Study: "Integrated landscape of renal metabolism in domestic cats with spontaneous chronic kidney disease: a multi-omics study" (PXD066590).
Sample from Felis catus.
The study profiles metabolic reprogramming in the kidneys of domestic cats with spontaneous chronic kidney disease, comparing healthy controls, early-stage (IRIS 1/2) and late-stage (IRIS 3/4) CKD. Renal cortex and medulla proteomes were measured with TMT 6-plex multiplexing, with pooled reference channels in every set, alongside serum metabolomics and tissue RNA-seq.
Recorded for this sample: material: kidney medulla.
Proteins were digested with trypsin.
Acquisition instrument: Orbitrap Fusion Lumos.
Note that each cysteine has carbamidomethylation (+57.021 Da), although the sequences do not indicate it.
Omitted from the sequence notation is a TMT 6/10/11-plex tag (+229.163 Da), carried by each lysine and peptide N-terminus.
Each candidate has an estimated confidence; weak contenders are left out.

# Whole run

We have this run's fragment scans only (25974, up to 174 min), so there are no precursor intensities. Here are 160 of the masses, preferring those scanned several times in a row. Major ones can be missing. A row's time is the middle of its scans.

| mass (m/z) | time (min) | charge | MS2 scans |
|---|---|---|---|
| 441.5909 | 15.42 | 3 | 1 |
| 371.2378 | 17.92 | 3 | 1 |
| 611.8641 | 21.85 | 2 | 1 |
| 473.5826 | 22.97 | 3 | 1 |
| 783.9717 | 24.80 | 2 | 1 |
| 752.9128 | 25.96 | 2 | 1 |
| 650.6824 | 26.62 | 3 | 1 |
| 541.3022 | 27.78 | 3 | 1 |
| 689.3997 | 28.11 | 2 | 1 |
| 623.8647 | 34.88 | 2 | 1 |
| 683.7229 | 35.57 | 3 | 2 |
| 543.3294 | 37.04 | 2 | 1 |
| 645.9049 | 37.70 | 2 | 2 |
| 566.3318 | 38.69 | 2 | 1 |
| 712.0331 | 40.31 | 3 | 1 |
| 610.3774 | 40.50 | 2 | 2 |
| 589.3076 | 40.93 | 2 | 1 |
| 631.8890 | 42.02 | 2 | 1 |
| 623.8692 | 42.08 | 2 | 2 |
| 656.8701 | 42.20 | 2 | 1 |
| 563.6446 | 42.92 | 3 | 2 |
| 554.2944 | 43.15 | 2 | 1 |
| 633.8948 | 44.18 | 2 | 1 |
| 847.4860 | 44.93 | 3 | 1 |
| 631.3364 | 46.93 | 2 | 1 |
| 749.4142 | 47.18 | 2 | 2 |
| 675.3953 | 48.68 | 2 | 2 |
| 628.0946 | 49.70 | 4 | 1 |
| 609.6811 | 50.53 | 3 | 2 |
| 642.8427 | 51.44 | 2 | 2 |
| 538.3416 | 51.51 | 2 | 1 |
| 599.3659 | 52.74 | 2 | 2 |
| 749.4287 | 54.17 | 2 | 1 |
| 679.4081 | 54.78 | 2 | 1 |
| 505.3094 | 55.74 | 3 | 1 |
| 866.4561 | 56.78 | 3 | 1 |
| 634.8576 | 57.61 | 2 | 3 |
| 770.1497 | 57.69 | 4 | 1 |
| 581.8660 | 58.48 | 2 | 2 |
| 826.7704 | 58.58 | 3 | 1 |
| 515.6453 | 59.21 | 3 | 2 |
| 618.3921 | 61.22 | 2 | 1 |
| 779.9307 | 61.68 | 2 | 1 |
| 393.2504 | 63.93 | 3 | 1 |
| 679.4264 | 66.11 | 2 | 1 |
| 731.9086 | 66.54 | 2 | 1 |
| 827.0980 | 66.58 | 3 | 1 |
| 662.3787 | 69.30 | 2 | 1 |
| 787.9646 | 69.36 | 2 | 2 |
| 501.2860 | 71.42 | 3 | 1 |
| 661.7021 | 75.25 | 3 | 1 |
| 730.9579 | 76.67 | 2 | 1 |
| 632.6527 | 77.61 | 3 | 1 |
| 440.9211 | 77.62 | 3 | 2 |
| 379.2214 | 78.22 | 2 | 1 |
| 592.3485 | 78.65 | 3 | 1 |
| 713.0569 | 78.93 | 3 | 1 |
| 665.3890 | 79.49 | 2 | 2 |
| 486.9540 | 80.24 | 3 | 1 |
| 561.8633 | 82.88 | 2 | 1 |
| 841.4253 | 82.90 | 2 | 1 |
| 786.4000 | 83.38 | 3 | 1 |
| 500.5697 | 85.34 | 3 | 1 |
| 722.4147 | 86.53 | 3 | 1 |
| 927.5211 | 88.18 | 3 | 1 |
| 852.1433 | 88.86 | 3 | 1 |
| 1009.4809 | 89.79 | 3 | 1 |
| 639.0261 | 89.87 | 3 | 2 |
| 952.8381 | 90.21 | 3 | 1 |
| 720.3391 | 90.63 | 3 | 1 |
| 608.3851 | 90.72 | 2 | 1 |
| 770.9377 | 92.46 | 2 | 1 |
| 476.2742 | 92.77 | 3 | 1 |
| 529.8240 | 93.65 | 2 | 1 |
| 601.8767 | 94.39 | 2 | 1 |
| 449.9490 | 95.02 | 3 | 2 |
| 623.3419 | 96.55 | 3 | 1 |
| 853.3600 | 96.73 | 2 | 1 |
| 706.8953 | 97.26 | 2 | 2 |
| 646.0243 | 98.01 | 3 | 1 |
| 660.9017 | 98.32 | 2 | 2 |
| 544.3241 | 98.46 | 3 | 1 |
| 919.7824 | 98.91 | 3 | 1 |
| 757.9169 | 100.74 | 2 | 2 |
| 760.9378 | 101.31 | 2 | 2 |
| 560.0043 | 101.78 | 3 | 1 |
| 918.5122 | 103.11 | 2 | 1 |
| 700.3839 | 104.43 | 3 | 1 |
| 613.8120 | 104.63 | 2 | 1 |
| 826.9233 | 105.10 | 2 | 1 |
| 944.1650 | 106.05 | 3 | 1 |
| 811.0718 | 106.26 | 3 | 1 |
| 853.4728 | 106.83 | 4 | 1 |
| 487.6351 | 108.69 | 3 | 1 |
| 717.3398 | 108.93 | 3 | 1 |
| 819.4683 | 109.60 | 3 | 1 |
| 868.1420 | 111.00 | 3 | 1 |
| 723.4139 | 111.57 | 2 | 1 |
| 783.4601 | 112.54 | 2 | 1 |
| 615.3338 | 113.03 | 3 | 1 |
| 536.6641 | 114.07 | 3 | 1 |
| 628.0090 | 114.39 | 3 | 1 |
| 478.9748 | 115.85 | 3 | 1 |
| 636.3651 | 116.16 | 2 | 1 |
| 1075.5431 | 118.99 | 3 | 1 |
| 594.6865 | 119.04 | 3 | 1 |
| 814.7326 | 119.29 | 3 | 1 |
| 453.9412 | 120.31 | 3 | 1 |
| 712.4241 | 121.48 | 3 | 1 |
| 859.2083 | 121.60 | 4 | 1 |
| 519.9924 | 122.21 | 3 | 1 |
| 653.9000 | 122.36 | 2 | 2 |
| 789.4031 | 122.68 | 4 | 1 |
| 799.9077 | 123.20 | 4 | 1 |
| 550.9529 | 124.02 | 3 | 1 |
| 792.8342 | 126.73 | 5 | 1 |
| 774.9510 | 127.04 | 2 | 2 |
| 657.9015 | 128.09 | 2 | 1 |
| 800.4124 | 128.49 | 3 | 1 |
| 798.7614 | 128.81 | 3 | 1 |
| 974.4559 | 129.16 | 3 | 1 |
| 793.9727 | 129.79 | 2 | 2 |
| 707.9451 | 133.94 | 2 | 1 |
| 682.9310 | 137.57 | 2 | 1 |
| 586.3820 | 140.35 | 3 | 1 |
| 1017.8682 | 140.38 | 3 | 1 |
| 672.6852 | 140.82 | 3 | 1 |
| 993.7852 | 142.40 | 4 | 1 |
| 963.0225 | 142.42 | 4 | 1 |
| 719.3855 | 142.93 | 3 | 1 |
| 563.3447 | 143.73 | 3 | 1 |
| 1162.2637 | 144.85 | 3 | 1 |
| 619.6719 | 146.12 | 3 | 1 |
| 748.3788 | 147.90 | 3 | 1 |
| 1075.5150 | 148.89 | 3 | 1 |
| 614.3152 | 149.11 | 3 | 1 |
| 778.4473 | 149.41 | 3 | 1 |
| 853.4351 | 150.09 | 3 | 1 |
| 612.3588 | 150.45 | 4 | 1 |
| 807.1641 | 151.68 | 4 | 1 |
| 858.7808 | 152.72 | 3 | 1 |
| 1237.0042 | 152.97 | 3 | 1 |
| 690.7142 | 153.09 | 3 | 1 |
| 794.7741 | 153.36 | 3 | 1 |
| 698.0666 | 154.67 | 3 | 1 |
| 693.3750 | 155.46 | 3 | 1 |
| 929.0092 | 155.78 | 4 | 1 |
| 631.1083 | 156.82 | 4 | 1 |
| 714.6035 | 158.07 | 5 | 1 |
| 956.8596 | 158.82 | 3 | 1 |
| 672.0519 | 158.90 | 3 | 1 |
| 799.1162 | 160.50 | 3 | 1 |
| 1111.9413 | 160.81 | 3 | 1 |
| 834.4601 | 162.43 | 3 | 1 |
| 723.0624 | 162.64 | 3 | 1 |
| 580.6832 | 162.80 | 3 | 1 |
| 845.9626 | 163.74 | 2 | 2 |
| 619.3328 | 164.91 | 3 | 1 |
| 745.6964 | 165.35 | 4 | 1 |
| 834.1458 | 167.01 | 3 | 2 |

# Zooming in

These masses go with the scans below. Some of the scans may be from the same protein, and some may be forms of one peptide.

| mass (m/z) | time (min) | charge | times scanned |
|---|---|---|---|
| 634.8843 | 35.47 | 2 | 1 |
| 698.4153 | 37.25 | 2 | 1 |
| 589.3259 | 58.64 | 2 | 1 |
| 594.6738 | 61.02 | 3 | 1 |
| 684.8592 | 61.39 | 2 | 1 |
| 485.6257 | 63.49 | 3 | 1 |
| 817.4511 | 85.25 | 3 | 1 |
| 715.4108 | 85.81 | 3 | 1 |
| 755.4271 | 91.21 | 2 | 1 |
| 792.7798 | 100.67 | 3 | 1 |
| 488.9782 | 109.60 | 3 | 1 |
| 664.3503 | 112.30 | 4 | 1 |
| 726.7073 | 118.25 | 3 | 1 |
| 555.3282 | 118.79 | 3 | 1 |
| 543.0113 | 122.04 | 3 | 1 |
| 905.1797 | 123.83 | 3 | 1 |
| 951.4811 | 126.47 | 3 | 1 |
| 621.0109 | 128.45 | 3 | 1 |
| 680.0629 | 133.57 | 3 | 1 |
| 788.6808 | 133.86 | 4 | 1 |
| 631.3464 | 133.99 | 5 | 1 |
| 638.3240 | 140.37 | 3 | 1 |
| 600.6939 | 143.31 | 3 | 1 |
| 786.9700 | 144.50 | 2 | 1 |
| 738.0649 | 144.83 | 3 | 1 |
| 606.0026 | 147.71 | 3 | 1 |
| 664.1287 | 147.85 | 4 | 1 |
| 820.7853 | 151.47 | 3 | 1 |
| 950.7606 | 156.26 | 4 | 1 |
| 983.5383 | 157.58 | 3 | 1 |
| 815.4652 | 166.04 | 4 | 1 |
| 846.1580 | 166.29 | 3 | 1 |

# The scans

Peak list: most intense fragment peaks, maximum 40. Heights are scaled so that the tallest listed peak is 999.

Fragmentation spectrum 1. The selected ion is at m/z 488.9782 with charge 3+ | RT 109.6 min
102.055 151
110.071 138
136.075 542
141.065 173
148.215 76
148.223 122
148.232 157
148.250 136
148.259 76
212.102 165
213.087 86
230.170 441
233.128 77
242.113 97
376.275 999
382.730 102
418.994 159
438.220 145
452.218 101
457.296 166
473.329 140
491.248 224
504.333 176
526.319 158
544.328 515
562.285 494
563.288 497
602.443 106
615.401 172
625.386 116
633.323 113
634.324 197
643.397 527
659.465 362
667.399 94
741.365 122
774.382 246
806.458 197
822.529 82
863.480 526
Putative peptide: AGVSVYGIIK [99%]
Assigned peaks: 136.08 [imm. Y] | 230.17 [whole tag] | 376.28 [y1+] | 457.30 [b3+] | 526.32 [b4-H2O+] | 544.33 [b4+] | 602.44 [y3+] | 615.40 [a5+] | 625.39 [b5-H2O+] | 643.40 [b5+] | 659.47 [y4+] | 806.46 [b6+] | 822.53 [y5+] | 863.48 [b7+]

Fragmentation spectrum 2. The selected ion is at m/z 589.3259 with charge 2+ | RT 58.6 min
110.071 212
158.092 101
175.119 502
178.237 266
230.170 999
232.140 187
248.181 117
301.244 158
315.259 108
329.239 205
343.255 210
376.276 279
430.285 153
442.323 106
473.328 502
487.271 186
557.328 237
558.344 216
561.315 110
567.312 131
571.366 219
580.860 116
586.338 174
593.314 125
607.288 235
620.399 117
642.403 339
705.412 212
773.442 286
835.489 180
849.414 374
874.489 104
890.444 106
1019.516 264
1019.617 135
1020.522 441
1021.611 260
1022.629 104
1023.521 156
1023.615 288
Putative peptide: VLEAMTER [99%]
Assigned peaks: 158.09 [y1-NH3+] | 175.12 [y1+] | 230.17 [whole tag] | 301.24 [a1+] | 329.24 [b1+] | 442.32 [b2+] | 571.37 [b3+] | 607.29 [y5+] | 642.40 [b4+] | 773.44 [b5+] | 849.41 [y7+] | 874.49 [b6+]

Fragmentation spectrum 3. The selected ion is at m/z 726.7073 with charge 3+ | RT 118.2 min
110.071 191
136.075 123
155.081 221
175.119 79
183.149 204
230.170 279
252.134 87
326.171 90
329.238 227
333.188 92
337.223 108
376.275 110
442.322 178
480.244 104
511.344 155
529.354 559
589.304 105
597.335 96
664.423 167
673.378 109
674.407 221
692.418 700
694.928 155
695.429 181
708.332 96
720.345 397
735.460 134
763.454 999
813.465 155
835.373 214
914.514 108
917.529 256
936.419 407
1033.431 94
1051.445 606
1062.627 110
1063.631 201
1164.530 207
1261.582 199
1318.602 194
Putative peptide: VLSYAPGPLDTDMQQSAR [99%]
Assigned peaks: 136.08 [imm. Y] | 155.08 [internal PG] | 175.12 [y1+] | 230.17 [whole tag] | 252.13 [internal PGP] | 326.17 [internal PLD] | 329.24 [b1+] | 333.19 [y3+] | 442.32 [b2+] | 480.24 [internal PGPLD] | 511.34 [b3-H2O+] | 529.35 [b3+] | 589.30 [y5+] | 664.42 [a4+] | 674.41 [b4-H2O+] | 692.42 [b4+] | 708.33 [y13++] | 720.35 [y6+] | 735.46 [a5+] | 763.45 [b5+] | 835.37 [y7+] | 917.53 [b7+] | 936.42 [y8+] | 1033.43 [y9-H2O+] | 1051.45 [y9+] | 1164.53 [y10+] | 1261.58 [y11+] | 1318.60 [y12+]

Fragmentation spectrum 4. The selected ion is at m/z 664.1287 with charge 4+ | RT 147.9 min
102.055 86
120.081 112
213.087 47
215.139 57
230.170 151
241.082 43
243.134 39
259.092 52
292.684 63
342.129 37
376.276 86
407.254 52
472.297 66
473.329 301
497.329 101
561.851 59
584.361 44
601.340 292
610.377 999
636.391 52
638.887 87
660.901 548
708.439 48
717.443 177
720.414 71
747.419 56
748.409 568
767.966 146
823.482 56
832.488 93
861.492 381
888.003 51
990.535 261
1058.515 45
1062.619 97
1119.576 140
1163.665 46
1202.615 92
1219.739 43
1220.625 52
Putative peptide: IEEFLEETLTPEKYPK [99%]
Assigned peaks: 102.06 [imm. E] | 120.08 [imm. F] | 215.14 [internal TL] | 230.17 [whole tag] | 241.08 [internal EE-H2O] | 243.13 [internal LE] | 259.09 [internal EE] | 376.28 [y1+] | 407.25 [y6+++] | 472.30 [b2+] | 473.33 [y2+] | 497.33 [y4++] | 561.85 [y5++] | 584.36 [internal PEK] | 601.34 [b3+] | 610.38 [y6++] | 636.39 [y3+] | 660.90 [y7++] | 708.44 [y8-H2O++] | 717.44 [y8++] | 720.41 [a4+] | 747.42 [internal PEKY] | 748.41 [b4+] | 767.97 [y9++] | 823.48 [y10-H2O++] | 832.49 [y10++] | 861.49 [b5+] | 888.00 [y11-H2O++] | 990.54 [b6+] | 1119.58 [b7+] | 1202.62 [b8-H2O+] | 1219.74 [y6+] | 1220.63 [b8+]

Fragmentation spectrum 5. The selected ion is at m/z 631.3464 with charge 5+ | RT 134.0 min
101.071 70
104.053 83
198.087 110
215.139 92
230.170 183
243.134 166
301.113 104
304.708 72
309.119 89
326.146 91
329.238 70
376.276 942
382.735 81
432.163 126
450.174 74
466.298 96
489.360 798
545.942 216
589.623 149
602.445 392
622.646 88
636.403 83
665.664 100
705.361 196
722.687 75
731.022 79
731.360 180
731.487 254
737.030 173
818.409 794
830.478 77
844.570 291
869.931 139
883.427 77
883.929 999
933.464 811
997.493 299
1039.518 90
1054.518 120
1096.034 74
Putative peptide: VHAVQCDVRDPEMVQNTVLELIK isolated at M+1 [99%]
Assigned peaks: 101.07 [imm. Q] | 104.05 [imm. M] | 215.14 [internal LE-CO] | 230.17 [whole tag] | 243.13 [internal LE] | 329.24 [b1+] | 376.28 [y1+] | 382.74 [b5++] | 466.30 [b2+] | 489.36 [y2+] | 545.94 [b12+++] | 589.62 [b13+++] | 602.45 [y3+] | 622.65 [b14+++] | 636.40 [b4+] | 705.36 [b10++] | 731.49 [y4+] | 737.03 [b17+++] | 818.41 [b12++] | 844.57 [y5+] | 883.93 [b13++] | 933.46 [b14++] | 997.49 [b15++] | 1039.52 [b7+] | 1054.52 [b16++] | 1096.03 [b17-H2O++]

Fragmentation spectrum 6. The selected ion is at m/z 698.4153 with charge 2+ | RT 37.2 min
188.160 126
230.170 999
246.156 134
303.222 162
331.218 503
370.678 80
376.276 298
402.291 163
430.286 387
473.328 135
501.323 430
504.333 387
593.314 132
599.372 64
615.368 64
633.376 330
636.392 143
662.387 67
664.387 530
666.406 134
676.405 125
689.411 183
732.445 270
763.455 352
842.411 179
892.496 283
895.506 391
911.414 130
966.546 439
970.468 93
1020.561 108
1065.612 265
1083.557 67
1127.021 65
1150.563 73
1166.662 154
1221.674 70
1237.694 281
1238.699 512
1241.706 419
Putative peptide: TVAYVEQK [99%]
Assigned peaks: 230.17 [whole tag] | 303.22 [a1+] | 331.22 [b1+] | 376.28 [y1+] | 402.29 [a2+] | 430.29 [b2+] | 473.33 [a3+] | 501.32 [b3+] | 504.33 [y2+] | 615.37 [y3-H2O+] | 633.38 [y3+] | 636.39 [a4+] | 664.39 [b4+] | 689.41 [precursor-H2O++] | 732.45 [y4+] | 763.46 [b5+] | 892.50 [b6+] | 895.51 [y5+] | 966.55 [y6+] | 1020.56 [b7+] | 1065.61 [y7+]

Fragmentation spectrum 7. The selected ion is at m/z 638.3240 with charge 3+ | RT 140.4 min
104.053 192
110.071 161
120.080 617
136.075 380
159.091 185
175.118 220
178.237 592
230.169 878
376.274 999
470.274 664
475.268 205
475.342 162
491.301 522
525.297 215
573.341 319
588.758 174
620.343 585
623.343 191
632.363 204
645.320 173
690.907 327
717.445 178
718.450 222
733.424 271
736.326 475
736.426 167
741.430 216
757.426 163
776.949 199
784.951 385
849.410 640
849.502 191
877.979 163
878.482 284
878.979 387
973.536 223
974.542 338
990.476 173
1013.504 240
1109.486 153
Putative peptide: QMSCLMEALEDK [99%]
Assigned peaks: 104.05 [imm. M] | 230.17 [whole tag] | 376.27 [y1+] | 491.30 [y2+] | 620.34 [y3+] | 733.42 [y4+] | 736.33 [b4+] | 849.41 [b5+] | 1109.49 [b7+]

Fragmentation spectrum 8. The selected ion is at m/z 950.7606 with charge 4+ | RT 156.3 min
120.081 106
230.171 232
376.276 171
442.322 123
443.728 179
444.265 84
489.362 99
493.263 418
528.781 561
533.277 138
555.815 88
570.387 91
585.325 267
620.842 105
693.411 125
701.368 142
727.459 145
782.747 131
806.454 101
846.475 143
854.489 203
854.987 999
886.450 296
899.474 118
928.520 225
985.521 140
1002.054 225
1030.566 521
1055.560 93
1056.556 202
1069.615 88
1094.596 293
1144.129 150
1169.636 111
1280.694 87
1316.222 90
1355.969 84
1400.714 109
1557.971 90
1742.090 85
Putative peptide: TSDPAGQVAIACLVQGFFPPEPVRVTWSPSK [99%]
Assigned peaks: 120.08 [imm. F] | 230.17 [whole tag] | 376.28 [y1+] | 533.28 [b3+] | 693.41 [y10++] | 701.37 [b5+] | 806.45 [y12++] | 846.48 [y13-NH3++] | 854.99 [y13++] | 886.45 [b7+] | 928.52 [y14++] | 985.52 [b8+] | 1002.05 [y15++] | 1030.57 [y16++] | 1056.56 [b9+] | 1094.60 [y17++] | 1144.13 [y18++] | 1169.64 [b10+] | 1280.69 [y20++] | 1400.71 [b12+]

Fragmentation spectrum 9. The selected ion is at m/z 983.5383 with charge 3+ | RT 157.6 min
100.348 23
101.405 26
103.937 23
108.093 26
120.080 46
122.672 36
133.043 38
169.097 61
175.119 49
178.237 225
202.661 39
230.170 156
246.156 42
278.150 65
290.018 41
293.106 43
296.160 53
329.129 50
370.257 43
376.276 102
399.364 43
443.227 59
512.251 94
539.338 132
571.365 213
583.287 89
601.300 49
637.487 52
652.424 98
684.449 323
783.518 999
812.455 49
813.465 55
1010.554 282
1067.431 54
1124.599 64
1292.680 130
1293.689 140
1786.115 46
Putative peptide: ILDIVPPTFSALCPANPTCIYK [90%]
Assigned peaks: 120.08 [imm. F] | 133.04 [imm. C(cam)] | 169.10 [internal PA] | 230.17 [whole tag] | 278.15 [internal PPT-H2O] | 296.16 [internal PPT] | 329.13 [internal CPA] | 376.28 [y1+] | 443.23 [internal PPTF] | 539.34 [y2+] | 571.37 [b3+] | 601.30 [internal PPTFSA] | 652.42 [y3+] | 684.45 [b4+] | 783.52 [b5+] | 812.46 [y4+] | 1010.55 [y6+] | 1124.60 [y7+] | 1292.68 [y9+] | 1293.69 [y9+ 13C]

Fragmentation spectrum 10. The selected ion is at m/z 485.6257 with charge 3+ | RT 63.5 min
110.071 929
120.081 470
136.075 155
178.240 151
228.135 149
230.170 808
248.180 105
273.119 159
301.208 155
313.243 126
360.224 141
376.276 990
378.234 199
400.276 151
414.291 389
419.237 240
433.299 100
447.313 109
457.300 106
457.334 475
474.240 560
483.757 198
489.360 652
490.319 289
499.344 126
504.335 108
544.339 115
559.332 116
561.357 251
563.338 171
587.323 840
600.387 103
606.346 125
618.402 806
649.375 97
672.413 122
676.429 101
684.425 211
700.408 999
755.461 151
Putative peptide: DELIHELK [99%]
Assigned peaks: 110.07 [imm. H] | 230.17 [whole tag] | 376.28 [y1+] | 378.23 [y4++] | 419.24 [b5++] | 474.24 [b2+] | 483.76 [b6++] | 489.36 [y2+] | 559.33 [a3+] | 587.32 [b3+] | 600.39 [y3-H2O+] | 618.40 [y3+] | 672.41 [a4+] | 700.41 [b4+] | 755.46 [y4+]

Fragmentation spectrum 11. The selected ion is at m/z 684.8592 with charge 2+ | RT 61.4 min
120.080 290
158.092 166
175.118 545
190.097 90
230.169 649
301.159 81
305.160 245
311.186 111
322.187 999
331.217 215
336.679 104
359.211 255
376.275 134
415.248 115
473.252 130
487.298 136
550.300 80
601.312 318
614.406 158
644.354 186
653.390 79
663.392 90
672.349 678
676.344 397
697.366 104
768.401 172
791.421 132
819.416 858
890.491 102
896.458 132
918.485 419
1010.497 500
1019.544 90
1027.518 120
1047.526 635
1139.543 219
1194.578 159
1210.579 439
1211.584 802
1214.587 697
Putative peptide: ENQAFVEFR [99%]
Assigned peaks: 120.08 [imm. F] | 158.09 [y1-NH3+] | 175.12 [y1+] | 230.17 [whole tag] | 305.16 [y2-NH3+] | 322.19 [y2+] | 331.22 [a1+] | 359.21 [b1+] | 473.25 [b2+] | 550.30 [y4+] | 601.31 [b3+] | 644.35 [a4+] | 672.35 [b4+] | 676.34 [precursor-NH3++] | 697.37 [y5+] | 768.40 [y6+] | 791.42 [a5+] | 819.42 [b5+] | 890.49 [a6+] | 896.46 [y7+] | 918.49 [b6+] | 1010.50 [y8+] | 1047.53 [b7+]

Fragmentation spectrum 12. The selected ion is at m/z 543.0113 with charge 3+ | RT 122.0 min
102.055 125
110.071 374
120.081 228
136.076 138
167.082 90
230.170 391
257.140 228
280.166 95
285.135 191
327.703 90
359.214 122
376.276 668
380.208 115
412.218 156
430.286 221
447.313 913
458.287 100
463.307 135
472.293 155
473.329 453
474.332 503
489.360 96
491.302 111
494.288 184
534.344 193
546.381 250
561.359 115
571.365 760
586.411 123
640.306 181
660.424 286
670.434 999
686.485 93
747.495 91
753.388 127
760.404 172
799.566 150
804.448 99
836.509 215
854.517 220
Putative peptide: EIVVPSLNVAK [99%]
Assigned peaks: 102.06 [imm. E] | 230.17 [whole tag] | 359.21 [b1+] | 376.28 [y1+] | 412.22 [internal PSLN] | 430.29 [y2-NH3+] | 447.31 [y2+] | 472.29 [b2+] | 546.38 [y3+] | 571.37 [b3+] | 660.42 [y4+] | 670.43 [b4+] | 836.51 [b6-H2O+] | 854.52 [b6+]

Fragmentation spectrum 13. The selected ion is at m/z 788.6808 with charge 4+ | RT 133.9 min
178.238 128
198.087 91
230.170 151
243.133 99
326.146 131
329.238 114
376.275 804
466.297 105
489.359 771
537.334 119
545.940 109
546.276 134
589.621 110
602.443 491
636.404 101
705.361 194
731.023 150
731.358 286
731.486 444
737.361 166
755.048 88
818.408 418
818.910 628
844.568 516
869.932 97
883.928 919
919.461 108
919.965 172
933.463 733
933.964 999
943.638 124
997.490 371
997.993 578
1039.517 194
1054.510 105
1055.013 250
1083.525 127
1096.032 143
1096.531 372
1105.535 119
Putative peptide: VHAVQCDVRDPEMVQNTVLELIK [99%]
Assigned peaks: 230.17 [whole tag] | 243.13 [internal LE] | 329.24 [b1+] | 376.28 [y1+] | 466.30 [b2+] | 489.36 [y2+] | 537.33 [b3+] | 545.94 [b12+++] | 546.28 [b12+++ 13C] | 589.62 [b13+++] | 602.44 [y3+] | 636.40 [b4+] | 705.36 [b10++] | 731.49 [y4+] | 818.41 [b12++] | 818.91 [b12++ 13C] | 844.57 [y5+] | 883.93 [b13++] | 933.46 [b14++] | 933.96 [b14++ 13C] | 943.64 [y6+] | 997.49 [b15++] | 997.99 [b15++ 13C] | 1039.52 [b7+] | 1054.51 [b16++] | 1055.01 [b16++ 13C] | 1096.03 [b17-H2O++] | 1096.53 [b17-NH3++]

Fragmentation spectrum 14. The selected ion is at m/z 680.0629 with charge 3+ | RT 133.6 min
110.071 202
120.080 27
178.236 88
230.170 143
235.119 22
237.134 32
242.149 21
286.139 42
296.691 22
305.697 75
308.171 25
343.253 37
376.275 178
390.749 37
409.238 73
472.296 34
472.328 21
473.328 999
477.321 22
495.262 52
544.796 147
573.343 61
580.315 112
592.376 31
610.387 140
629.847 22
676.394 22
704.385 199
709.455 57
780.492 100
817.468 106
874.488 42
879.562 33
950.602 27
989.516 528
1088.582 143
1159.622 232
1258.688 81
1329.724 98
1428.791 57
Putative peptide: IETMLGDVAVAVHPK [99%]
Assigned peaks: 110.07 [imm. H] | 230.17 [whole tag] | 235.12 [internal HP] | 237.13 [internal VH] | 242.15 [internal AVA] | 286.14 [internal LGD] | 305.70 [y3++] | 308.17 [internal AVH] | 343.25 [b1+] | 376.28 [y1+] | 390.75 [y5++] | 472.30 [b2+] | 473.33 [y2+] | 573.34 [b3+] | 592.38 [y3-H2O+] | 610.39 [y3+] | 704.39 [b4+] | 709.46 [y4+] | 780.49 [y5+] | 817.47 [b5+] | 874.49 [b6+] | 879.56 [y6+] | 950.60 [y7+] | 989.52 [b7+] | 1088.58 [b8+] | 1159.62 [b9+] | 1258.69 [b10+] | 1329.72 [b11+] | 1428.79 [b12+]

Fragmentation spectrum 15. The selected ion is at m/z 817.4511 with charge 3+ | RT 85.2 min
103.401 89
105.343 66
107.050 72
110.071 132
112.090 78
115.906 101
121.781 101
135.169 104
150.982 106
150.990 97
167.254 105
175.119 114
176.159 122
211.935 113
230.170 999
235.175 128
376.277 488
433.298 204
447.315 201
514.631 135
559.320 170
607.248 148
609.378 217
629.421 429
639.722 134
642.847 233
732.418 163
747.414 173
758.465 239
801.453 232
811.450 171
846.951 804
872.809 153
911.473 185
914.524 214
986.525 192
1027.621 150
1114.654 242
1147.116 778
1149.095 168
Putative peptide: STISEIKECADEPVGK [90%]
Assigned peaks: 230.17 [whole tag] | 376.28 [y1+] | 433.30 [y2+] | 609.38 [b7++] | 629.42 [y4+] | 747.41 [b5+] | 758.47 [y5+] | 811.45 [precursor-H2O+++] | 846.95 [b11++] | 911.47 [b12++]

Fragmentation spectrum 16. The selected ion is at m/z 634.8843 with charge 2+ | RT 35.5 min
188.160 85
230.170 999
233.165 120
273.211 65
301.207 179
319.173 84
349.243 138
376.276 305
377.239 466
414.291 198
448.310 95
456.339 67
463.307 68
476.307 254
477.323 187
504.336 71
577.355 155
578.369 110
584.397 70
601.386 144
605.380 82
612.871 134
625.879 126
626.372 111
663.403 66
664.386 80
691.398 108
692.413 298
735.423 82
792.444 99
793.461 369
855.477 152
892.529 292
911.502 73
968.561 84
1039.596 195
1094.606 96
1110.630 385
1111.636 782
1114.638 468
Putative peptide: FVTNTTK [99%]
Assigned peaks: 230.17 [whole tag] | 349.24 [a1+] | 376.28 [y1+] | 377.24 [b1+] | 448.31 [a2+] | 476.31 [b2+] | 477.32 [y2+] | 577.36 [b3+] | 578.37 [y3+] | 625.88 [precursor-H2O++] | 626.37 [precursor-NH3++] | 663.40 [a4+] | 691.40 [b4+] | 692.41 [y4+] | 792.44 [b5+] | 793.46 [y5+] | 892.53 [y6+]

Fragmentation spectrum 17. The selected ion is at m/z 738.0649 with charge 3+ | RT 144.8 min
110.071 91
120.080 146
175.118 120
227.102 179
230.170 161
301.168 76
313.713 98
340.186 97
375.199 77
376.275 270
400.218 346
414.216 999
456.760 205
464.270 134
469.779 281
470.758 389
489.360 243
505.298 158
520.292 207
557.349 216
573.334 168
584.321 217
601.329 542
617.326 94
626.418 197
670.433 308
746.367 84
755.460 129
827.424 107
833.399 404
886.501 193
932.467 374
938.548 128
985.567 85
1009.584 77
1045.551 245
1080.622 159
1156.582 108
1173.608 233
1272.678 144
Putative peptide: FSHPEIVQLVSELEAER [99%]
Assigned peaks: 110.07 [imm. H] | 120.08 [imm. F] | 175.12 [y1+] | 227.10 [internal PE] | 230.17 [whole tag] | 301.17 [b3++] | 340.19 [internal PEI] | 375.20 [y3+] | 414.22 [b5++] | 464.27 [b2+] | 470.76 [b6++] | 520.29 [b7++] | 573.33 [a3+] | 584.32 [b8++] | 601.33 [b3+] | 617.33 [y5+] | 746.37 [y6+] | 827.42 [b5+] | 833.40 [y7+] | 932.47 [y8+] | 1045.55 [y9+] | 1156.58 [y10-NH3+] | 1173.61 [y10+] | 1272.68 [y11+]

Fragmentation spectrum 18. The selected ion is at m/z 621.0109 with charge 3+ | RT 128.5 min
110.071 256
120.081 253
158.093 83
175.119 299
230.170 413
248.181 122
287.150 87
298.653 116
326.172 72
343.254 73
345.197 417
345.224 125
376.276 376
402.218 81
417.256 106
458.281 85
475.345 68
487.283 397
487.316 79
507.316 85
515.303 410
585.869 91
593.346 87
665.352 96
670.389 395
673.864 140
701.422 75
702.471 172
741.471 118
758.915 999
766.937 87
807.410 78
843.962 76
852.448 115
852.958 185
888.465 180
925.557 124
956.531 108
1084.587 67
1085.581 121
Putative peptide: N[Deamidated]GIPFEFRPVELGR [99%]
Assigned peaks: 120.08 [imm. F] | 158.09 [y1-NH3+] | 175.12 [y1+] | 230.17 [whole tag] | 326.17 [internal PVE] | 345.20 [b1+] | 345.22 [y3+] | 402.22 [b2+] | 487.28 [y8++] | 515.30 [b3+] | 665.35 [y11-NH3++] | 670.39 [y6+] | 673.86 [y11++] | 843.96 [b13++] | 888.47 [b6+] | 956.53 [y8-NH3+] | 1084.59 [y9-H2O+] | 1085.58 [y9-NH3+]

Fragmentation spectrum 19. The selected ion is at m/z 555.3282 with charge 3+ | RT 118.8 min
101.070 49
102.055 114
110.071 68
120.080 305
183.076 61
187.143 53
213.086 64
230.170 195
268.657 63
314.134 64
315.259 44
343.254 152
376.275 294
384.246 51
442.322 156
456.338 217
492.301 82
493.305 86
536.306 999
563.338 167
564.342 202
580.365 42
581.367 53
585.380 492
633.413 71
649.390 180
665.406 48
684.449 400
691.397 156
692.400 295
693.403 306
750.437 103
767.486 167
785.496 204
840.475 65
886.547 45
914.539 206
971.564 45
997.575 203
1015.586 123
Putative peptide: LIEVTETICK [99%]
Assigned peaks: 102.06 [imm. E] | 230.17 [whole tag] | 268.66 [y2++] | 315.26 [a1+] | 343.25 [b1+] | 376.28 [y1+] | 456.34 [b2+] | 536.31 [y2+] | 585.38 [b3+] | 649.39 [y3+] | 684.45 [b4+] | 750.44 [y4+] | 767.49 [b5-H2O+] | 785.50 [b5+] | 886.55 [a6+] | 914.54 [b6+] | 997.58 [b7-H2O+] | 1015.59 [b7+]

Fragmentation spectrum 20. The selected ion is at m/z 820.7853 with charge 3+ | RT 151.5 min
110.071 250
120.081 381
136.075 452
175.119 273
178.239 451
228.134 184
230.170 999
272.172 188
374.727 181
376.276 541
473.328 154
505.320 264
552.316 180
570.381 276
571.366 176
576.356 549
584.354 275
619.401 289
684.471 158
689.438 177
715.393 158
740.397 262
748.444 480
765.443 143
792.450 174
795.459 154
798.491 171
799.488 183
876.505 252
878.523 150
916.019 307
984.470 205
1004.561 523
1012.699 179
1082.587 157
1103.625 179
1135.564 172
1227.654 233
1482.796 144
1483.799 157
Putative peptide: LYLEQQVQFYETIAEK [99%]
Assigned peaks: 120.08 [imm. F] | 136.08 [imm. Y] | 230.17 [whole tag] | 376.28 [y1+] | 505.32 [y2+] | 576.36 [y3+] | 619.40 [b3+] | 689.44 [y4+] | 748.44 [b4+] | 876.51 [b5+] | 1004.56 [b6+] | 1082.59 [y7+] | 1103.63 [b7+]

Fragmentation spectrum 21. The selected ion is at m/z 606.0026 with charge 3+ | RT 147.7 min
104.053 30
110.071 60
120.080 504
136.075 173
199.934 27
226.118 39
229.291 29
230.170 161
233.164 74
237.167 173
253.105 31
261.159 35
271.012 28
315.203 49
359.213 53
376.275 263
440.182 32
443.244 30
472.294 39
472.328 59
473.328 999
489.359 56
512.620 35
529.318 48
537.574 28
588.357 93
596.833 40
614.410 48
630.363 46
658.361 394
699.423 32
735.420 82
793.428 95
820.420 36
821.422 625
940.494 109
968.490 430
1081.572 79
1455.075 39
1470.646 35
Putative peptide: ELGEYFLFDPK [99%]
Assigned peaks: 120.08 [imm. F] | 136.08 [imm. Y] | 230.17 [whole tag] | 233.16 [internal FL-CO] | 237.17 [y2++] | 261.16 [internal FL] | 359.21 [b1+] | 376.28 [y1+] | 440.18 [internal EYF] | 472.29 [b2+] | 473.33 [y2+] | 529.32 [b3+] | 588.36 [y3+] | 630.36 [a4+] | 658.36 [b4+] | 735.42 [y4+] | 793.43 [a5+] | 821.42 [b5+] | 940.49 [a6+] | 968.49 [b6+] | 1081.57 [b7+]

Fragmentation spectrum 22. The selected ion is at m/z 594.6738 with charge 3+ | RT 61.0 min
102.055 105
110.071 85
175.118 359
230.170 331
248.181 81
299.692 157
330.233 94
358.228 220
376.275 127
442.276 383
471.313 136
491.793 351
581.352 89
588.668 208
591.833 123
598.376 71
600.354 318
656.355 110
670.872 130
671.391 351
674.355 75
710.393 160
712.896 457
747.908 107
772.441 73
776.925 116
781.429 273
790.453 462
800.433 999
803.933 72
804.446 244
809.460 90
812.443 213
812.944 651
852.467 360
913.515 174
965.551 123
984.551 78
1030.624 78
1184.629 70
Putative peptide: QLEAELAAERPGLR [99%]
Assigned peaks: 102.06 [imm. E] | 175.12 [y1+] | 230.17 [whole tag] | 299.69 [y5++] | 330.23 [a1+] | 358.23 [b1+] | 442.28 [y4+] | 471.31 [b2+] | 491.79 [y9++] | 581.35 [y5-NH3+] | 588.67 [precursor-H2O+++] | 591.83 [y11++] | 598.38 [y5+] | 600.35 [b3+] | 656.36 [y12++] | 670.87 [b10++] | 671.39 [b4+] | 710.39 [y6-NH3+] | 712.90 [y13++] | 747.91 [b12++] | 772.44 [a5+] | 781.43 [y7-NH3+] | 800.43 [b5+] | 804.45 [b13++] | 852.47 [y8-NH3+] | 913.52 [b6+] | 965.55 [y9-NH3+] | 984.55 [b7+] | 1184.63 [b9+]

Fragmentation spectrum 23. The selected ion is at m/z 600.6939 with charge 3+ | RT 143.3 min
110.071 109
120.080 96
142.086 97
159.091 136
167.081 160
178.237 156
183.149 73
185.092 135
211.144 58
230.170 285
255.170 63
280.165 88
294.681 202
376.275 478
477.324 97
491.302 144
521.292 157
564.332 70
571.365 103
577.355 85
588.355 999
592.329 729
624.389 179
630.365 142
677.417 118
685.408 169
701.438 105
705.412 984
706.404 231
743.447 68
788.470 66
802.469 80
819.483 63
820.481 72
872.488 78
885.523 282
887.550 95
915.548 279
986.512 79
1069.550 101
Putative peptide: FGSAIPIPSLPDK [99%]
Assigned peaks: 120.08 [imm. F] | 167.08 [internal PS-H2O] | 183.15 [internal IP-CO] | 185.09 [internal PS] | 211.14 [internal IP] | 230.17 [whole tag] | 294.68 [y3++] | 376.28 [y1+] | 491.30 [y2+] | 521.29 [b3+] | 564.33 [a4+] | 588.36 [y3+] | 592.33 [b4+] | 677.42 [a5+] | 701.44 [y4+] | 705.41 [b5+] | 788.47 [y5+] | 802.47 [b6+] | 885.52 [y6+] | 887.55 [a7+] | 915.55 [b7+]

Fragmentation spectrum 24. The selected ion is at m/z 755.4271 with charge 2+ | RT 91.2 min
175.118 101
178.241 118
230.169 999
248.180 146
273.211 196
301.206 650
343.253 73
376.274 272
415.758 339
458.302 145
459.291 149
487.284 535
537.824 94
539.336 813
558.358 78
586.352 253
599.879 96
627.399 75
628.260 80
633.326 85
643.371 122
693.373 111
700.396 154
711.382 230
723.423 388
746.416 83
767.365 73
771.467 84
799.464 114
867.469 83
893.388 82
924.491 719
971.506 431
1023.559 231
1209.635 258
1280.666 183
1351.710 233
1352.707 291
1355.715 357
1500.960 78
Putative peptide: AWVGGVGDYK [99%]
Assigned peaks: 230.17 [whole tag] | 273.21 [a1+] | 301.21 [b1+] | 376.27 [y1+] | 459.29 [a2+] | 487.28 [b2+] | 539.34 [y2+] | 558.36 [a3+] | 586.35 [b3+] | 643.37 [b4+] | 693.37 [y4-H2O+] | 700.40 [b5+] | 711.38 [y4+] | 746.42 [precursor-H2O++] | 771.47 [a6+] | 799.46 [b6+] | 867.47 [y6+] | 924.49 [y7+] | 971.51 [b8+] | 1023.56 [y8+] | 1209.64 [y9+]

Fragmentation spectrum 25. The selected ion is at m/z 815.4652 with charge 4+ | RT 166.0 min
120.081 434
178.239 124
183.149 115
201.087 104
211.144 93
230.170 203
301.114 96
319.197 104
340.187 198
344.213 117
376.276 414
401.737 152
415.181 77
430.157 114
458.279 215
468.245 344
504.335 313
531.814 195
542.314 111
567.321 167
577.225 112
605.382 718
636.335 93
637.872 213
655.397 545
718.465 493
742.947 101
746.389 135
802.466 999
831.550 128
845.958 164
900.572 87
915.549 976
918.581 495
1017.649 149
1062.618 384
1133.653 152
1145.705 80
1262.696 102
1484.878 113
Putative peptide: NPTLFIFAENDAVIPLEQVSLLTQK [99%]
Assigned peaks: 120.08 [imm. F] | 183.15 [internal IP-CO] | 201.09 [internal AE] | 211.14 [internal IP] | 230.17 [whole tag] | 301.11 [internal NDA] | 340.19 [internal PLE] | 344.21 [b1+] | 376.28 [y1+] | 430.16 [internal AEND] | 468.25 [internal PLEQ] | 504.34 [y2+] | 542.31 [b3+] | 605.38 [y3+] | 655.40 [b4+] | 718.47 [y4+] | 742.95 [y11++] | 802.47 [b5+] | 831.55 [y5+] | 900.57 [y6-H2O+] | 915.55 [b6+] | 918.58 [y6+] | 1017.65 [y7+] | 1062.62 [b7+] | 1133.65 [b8+] | 1145.71 [y8+] | 1262.70 [b9+] | 1484.88 [y11+]

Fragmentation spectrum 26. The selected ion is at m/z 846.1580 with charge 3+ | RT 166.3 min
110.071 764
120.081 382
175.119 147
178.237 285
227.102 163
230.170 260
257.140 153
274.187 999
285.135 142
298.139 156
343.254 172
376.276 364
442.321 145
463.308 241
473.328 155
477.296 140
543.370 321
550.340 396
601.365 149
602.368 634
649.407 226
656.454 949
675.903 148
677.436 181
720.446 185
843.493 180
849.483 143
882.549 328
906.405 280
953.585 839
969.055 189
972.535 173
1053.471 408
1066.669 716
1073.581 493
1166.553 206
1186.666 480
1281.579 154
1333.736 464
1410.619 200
Putative peptide: LVTLPEAIHFLTEIEVLDVR [99%]
Assigned peaks: 110.07 [imm. H] | 120.08 [imm. F] | 175.12 [y1+] | 227.10 [internal PE] | 230.17 [whole tag] | 257.14 [internal HF-CO] | 274.19 [y2+] | 285.14 [internal HF] | 298.14 [internal PEA] | 343.25 [b1+] | 442.32 [b2+] | 543.37 [b3+] | 601.37 [y5+] | 602.37 [b9++] | 656.45 [b4+] | 675.90 [b10++] | 843.49 [y7+] | 882.55 [b6+] | 953.59 [b7+] | 972.54 [y8+] | 1066.67 [b8+] | 1073.58 [y9+] | 1186.67 [y10+] | 1333.74 [y11+]

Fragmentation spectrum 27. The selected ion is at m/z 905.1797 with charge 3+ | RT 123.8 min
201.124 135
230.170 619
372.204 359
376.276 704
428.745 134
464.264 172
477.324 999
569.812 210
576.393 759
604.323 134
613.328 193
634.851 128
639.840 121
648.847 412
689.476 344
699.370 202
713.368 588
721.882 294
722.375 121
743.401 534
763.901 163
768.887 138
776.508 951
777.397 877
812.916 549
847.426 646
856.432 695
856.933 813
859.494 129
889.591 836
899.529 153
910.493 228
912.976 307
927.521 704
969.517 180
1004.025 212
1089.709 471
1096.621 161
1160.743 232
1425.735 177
Putative peptide: RNQDLAPNSAEQASILSLVTK [99%]
Assigned peaks: 201.12 [internal SI] | 230.17 [whole tag] | 372.20 [b4++] | 376.28 [y1+] | 428.75 [b5++] | 464.26 [b6++] | 477.32 [y2+] | 569.81 [b8++] | 576.39 [y3+] | 604.32 [b9-H2O++] | 613.33 [b9++] | 639.84 [b10-H2O++] | 648.85 [b10++] | 689.48 [y4+] | 713.37 [b11++] | 743.40 [b4+] | 768.89 [b12-NH3++] | 776.51 [y5+] | 777.40 [b12++] | 812.92 [b13++] | 847.43 [b14-H2O++] | 856.43 [b14++] | 856.93 [b14++ 13C] | 889.59 [y6+] | 899.53 [a6+] | 910.49 [b6-NH3+] | 912.98 [b15++] | 927.52 [b6+] | 969.52 [b16++] | 1004.03 [b17-H2O++] | 1089.71 [y8+] | 1160.74 [y9+] | 1425.74 [b11+]

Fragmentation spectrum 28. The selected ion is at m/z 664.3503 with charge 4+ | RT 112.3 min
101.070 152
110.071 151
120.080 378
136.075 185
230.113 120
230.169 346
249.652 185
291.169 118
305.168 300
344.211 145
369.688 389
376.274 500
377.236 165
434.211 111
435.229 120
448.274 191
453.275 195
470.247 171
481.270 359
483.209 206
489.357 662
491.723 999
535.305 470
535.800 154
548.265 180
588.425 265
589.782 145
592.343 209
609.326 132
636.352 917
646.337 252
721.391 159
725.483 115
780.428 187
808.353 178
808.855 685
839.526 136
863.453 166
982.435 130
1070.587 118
Putative peptide: NHQEEDLTQFLCANHVLK [99%]
Assigned peaks: 101.07 [imm. Q] | 110.07 [imm. H] | 120.08 [imm. F] | 230.11 [internal TQ] | 230.17 [whole tag] | 305.17 [b3++] | 344.21 [b1+] | 369.69 [b4++] | 376.27 [y1+] | 434.21 [b5++] | 453.28 [a2+] | 481.27 [b2+] | 483.21 [b6-NH3++] | 489.36 [y2+] | 491.72 [b6++] | 535.80 [y7++] | 548.27 [b7++] | 588.43 [y3+] | 589.78 [b8-H2O++] | 592.34 [y8++] | 609.33 [b3+] | 721.39 [y10-NH3++] | 725.48 [y4+] | 780.43 [y11++] | 839.53 [y5+] | 982.44 [b6+] | 1070.59 [y7+]

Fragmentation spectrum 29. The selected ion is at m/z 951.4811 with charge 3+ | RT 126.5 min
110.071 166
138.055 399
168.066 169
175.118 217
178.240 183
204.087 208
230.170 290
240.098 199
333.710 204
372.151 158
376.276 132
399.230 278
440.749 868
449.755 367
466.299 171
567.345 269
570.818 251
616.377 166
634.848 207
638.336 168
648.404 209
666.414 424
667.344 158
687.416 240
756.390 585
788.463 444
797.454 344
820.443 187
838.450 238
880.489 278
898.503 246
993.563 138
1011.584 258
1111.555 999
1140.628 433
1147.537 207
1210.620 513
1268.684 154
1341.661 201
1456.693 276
Putative peptide: VHTVMTLEQQDMVCYTAQTLVR [99%]
Assigned peaks: 110.07 [imm. H] | 175.12 [y1+] | 230.17 [whole tag] | 333.71 [b4++] | 372.15 [internal QQD] | 399.23 [b5++] | 440.75 [b6-H2O++] | 449.76 [b6++] | 466.30 [b2+] | 567.35 [b3+] | 570.82 [b8++] | 616.38 [y5+] | 634.85 [b9++] | 648.40 [b4-H2O+] | 666.41 [b4+] | 687.42 [y6+] | 756.39 [b11++] | 788.46 [y7+] | 797.45 [b5+] | 880.49 [b6-H2O+] | 898.50 [b6+] | 1011.58 [b7+] | 1111.56 [y9+] | 1140.63 [b8+] | 1210.62 [y10+] | 1268.68 [b9+] | 1341.66 [y11+] | 1456.69 [y12+]

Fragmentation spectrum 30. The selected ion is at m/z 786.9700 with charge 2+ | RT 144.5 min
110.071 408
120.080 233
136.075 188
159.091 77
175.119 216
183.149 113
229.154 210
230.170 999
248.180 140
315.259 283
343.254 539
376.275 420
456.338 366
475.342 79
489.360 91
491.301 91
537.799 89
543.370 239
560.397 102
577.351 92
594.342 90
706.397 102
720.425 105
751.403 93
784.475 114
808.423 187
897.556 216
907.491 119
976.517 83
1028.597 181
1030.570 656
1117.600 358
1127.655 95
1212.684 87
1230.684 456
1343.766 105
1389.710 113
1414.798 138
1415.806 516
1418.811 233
Putative peptide: LLSPGSLMVLSAR [99%]
Assigned peaks: 175.12 [y1+] | 230.17 [whole tag] | 315.26 [a1+] | 343.25 [b1+] | 456.34 [b2+] | 543.37 [b3+] | 784.48 [b6+] | 897.56 [b7+] | 1028.60 [b8+] | 1030.57 [y10+] | 1117.60 [y11+] | 1212.68 [y12-H2O+] | 1230.68 [y12+]

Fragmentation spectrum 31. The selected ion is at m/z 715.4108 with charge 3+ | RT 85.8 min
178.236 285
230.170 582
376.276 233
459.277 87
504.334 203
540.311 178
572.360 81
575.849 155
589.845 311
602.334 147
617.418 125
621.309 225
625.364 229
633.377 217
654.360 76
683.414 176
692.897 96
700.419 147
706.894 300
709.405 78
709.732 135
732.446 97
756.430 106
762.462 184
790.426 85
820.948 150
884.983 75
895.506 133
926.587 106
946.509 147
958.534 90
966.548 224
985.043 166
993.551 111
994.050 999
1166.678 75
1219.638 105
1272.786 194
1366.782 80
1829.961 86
Against scan 6, the neutral mass is about 748.39 Da heavier. Shared peaks include scan 6's y1+, y2+, y3+, y4+, y5+ and y6+.
Putative peptide: FEDKTVAYVEQK [99%]
Assigned peaks: 230.17 [whole tag] | 376.28 [y1+] | 504.33 [y2+] | 540.31 [b5++] | 589.85 [b6++] | 602.33 [internal EDK] | 621.31 [b3+] | 625.36 [b7++] | 633.38 [y3+] | 706.89 [b8++] | 709.41 [precursor-H2O+++] | 709.73 [precursor-NH3+++] | 732.45 [y4+] | 756.43 [b9++] | 762.46 [y9++] | 820.95 [b10++] | 884.98 [b11++] | 895.51 [y5+] | 966.55 [y6+]

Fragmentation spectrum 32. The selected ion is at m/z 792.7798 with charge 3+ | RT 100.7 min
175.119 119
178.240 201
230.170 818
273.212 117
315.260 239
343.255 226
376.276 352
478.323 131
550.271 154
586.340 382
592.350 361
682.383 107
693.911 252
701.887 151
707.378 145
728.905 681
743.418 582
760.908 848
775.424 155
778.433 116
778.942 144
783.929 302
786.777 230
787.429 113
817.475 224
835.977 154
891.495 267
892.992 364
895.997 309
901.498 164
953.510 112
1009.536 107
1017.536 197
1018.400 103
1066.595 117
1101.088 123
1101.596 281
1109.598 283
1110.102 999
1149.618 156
Putative peptide: LQDLQGEKDALDSEK [99%]
Assigned peaks: 230.17 [whole tag] | 315.26 [a1+] | 343.26 [b1+] | 376.28 [y1+] | 586.34 [b3+] | 592.35 [y3+] | 707.38 [y4+] | 743.42 [b9++] | 775.42 [y10++] | 778.94 [b10++] | 786.78 [precursor-H2O+++] | 891.50 [y6+] | 892.99 [b12++] | 896.00 [y12++] | 953.51 [y13++] | 1017.54 [y14++]

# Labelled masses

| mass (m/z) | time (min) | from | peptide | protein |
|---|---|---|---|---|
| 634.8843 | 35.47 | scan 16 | FVTNTTK | HDHD2 |
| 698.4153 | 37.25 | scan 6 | TVAYVEQK | PDIA3 |
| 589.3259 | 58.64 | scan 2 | VLEAMTER | DIAPH1 |
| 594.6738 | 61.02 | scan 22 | QLEAELAAERPGLR | SPR |
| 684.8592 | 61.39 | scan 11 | ENQAFVEFR | NIPSNAP2 |
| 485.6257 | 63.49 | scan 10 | DELIHELK | EIF5B |
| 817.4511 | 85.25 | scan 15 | STISEIKECADEPVGK | GLG1 |
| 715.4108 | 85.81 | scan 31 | FEDKTVAYVEQK | PDIA3 |
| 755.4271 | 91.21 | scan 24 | AWVGGVGDYK | BCAT2 |
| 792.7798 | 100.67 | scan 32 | LQDLQGEKDALDSEK | DIAPH1 |
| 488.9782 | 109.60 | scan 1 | AGVSVYGIIK | CMBL |
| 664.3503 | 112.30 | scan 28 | NHQEEDLTQFLCANHVLK | CNPY3 |
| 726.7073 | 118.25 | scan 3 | VLSYAPGPLDTDMQQSAR | SPR |
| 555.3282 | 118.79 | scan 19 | LIEVTETICK | CNPY3 |
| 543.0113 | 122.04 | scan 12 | EIVVPSLNVAK | EXOC3 |
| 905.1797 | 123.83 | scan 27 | RNQDLAPNSAEQASILSLVTK | ILF2 |
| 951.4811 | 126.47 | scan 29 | VHTVMTLEQQDMVCYTAQTLVR | ILF2 |
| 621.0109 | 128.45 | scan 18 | N[Deamidated]GIPFEFRPVELGR | glutathione transferase (A0ABI7XWY5) |
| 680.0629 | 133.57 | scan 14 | IETMLGDVAVAVHPK | VARS1 |
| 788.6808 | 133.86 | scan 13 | VHAVQCDVRDPEMVQNTVLELIK | NADK |
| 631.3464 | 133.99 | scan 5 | VHAVQCDVRDPEMVQNTVLELIK isolated at M+1 | NADK |
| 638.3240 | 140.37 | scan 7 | QMSCLMEALEDK | GLG1 |
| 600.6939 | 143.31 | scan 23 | FGSAIPIPSLPDK | SNX9 |
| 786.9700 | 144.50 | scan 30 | LLSPGSLMVLSAR | SPR |
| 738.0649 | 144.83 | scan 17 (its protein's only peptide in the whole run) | FSHPEIVQLVSELEAER | HDDC2 (rests on one peptide) |
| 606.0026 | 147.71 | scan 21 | ELGEYFLFDPK | DIAPH1 |
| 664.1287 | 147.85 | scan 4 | IEEFLEETLTPEKYPK | CLIC5 |
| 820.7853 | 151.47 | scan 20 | LYLEQQVQFYETIAEK | SNX9 |
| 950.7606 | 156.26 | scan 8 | TSDPAGQVAIACLVQGFFPPEPVRVTWSPSK | IgA constant region (A0A291NGR8) |
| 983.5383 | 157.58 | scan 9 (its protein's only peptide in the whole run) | ILDIVPPTFSALCPANPTCIYK | NCBP1 (rests on one peptide) |
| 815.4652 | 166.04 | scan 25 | NPTLFIFAENDAVIPLEQVSLLTQK | CMBL |
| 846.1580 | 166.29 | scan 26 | LVTLPEAIHFLTEIEVLDVR | FLII |

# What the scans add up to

- Scans 1 and 25: 2 peptides of Carboxymethylenebutenolidase homolog (CMBL, A0ABI7ZC23). These scans cover residues 150-159 and 169-193 of its 245 residues.
- Scans 2, 21 and 32: 3 peptides of Diaphanous related formin 1 (DIAPH1, A0ABI8AE15). These scans cover residues 279-286, 513-527 and 1135-1145 of its 1290 residues.
- Scans 3, 22 and 30: 3 peptides of Sepiapterin reductase (SPR, A0ABI7XKL8). These scans cover residues 36-48, 55-68 and 199-216 of its 267 residues.
- Scans 6 and 31: 2 peptides of Protein disulfide-isomerase (PDIA3, A0ABI8ACP4). These scans cover residues 215-226 of its 505 residues.
- Scans 7 and 15: 2 peptides of Golgi apparatus protein 1 (GLG1, A0ABI7W0W0). These scans cover residues 183-198 and 1090-1101 of its 1204 residues.
- Scans 19 and 28: 2 peptides of Protein canopy homolog 3 (CNPY3, A0ABI8AFZ5). These scans cover residues 100-109 and 187-204 of its 279 residues.
- Scans 20 and 23: 2 peptides of Sorting nexin (SNX9, A0ABI7XMH5). These scans cover residues 328-340 and 596-611 of its 622 residues.
- Scans 27 and 29: 2 peptides of DZF domain-containing protein (ILF2, A0ABI7WRK6). These scans cover residues 60-80 and 298-319 of its 390 residues.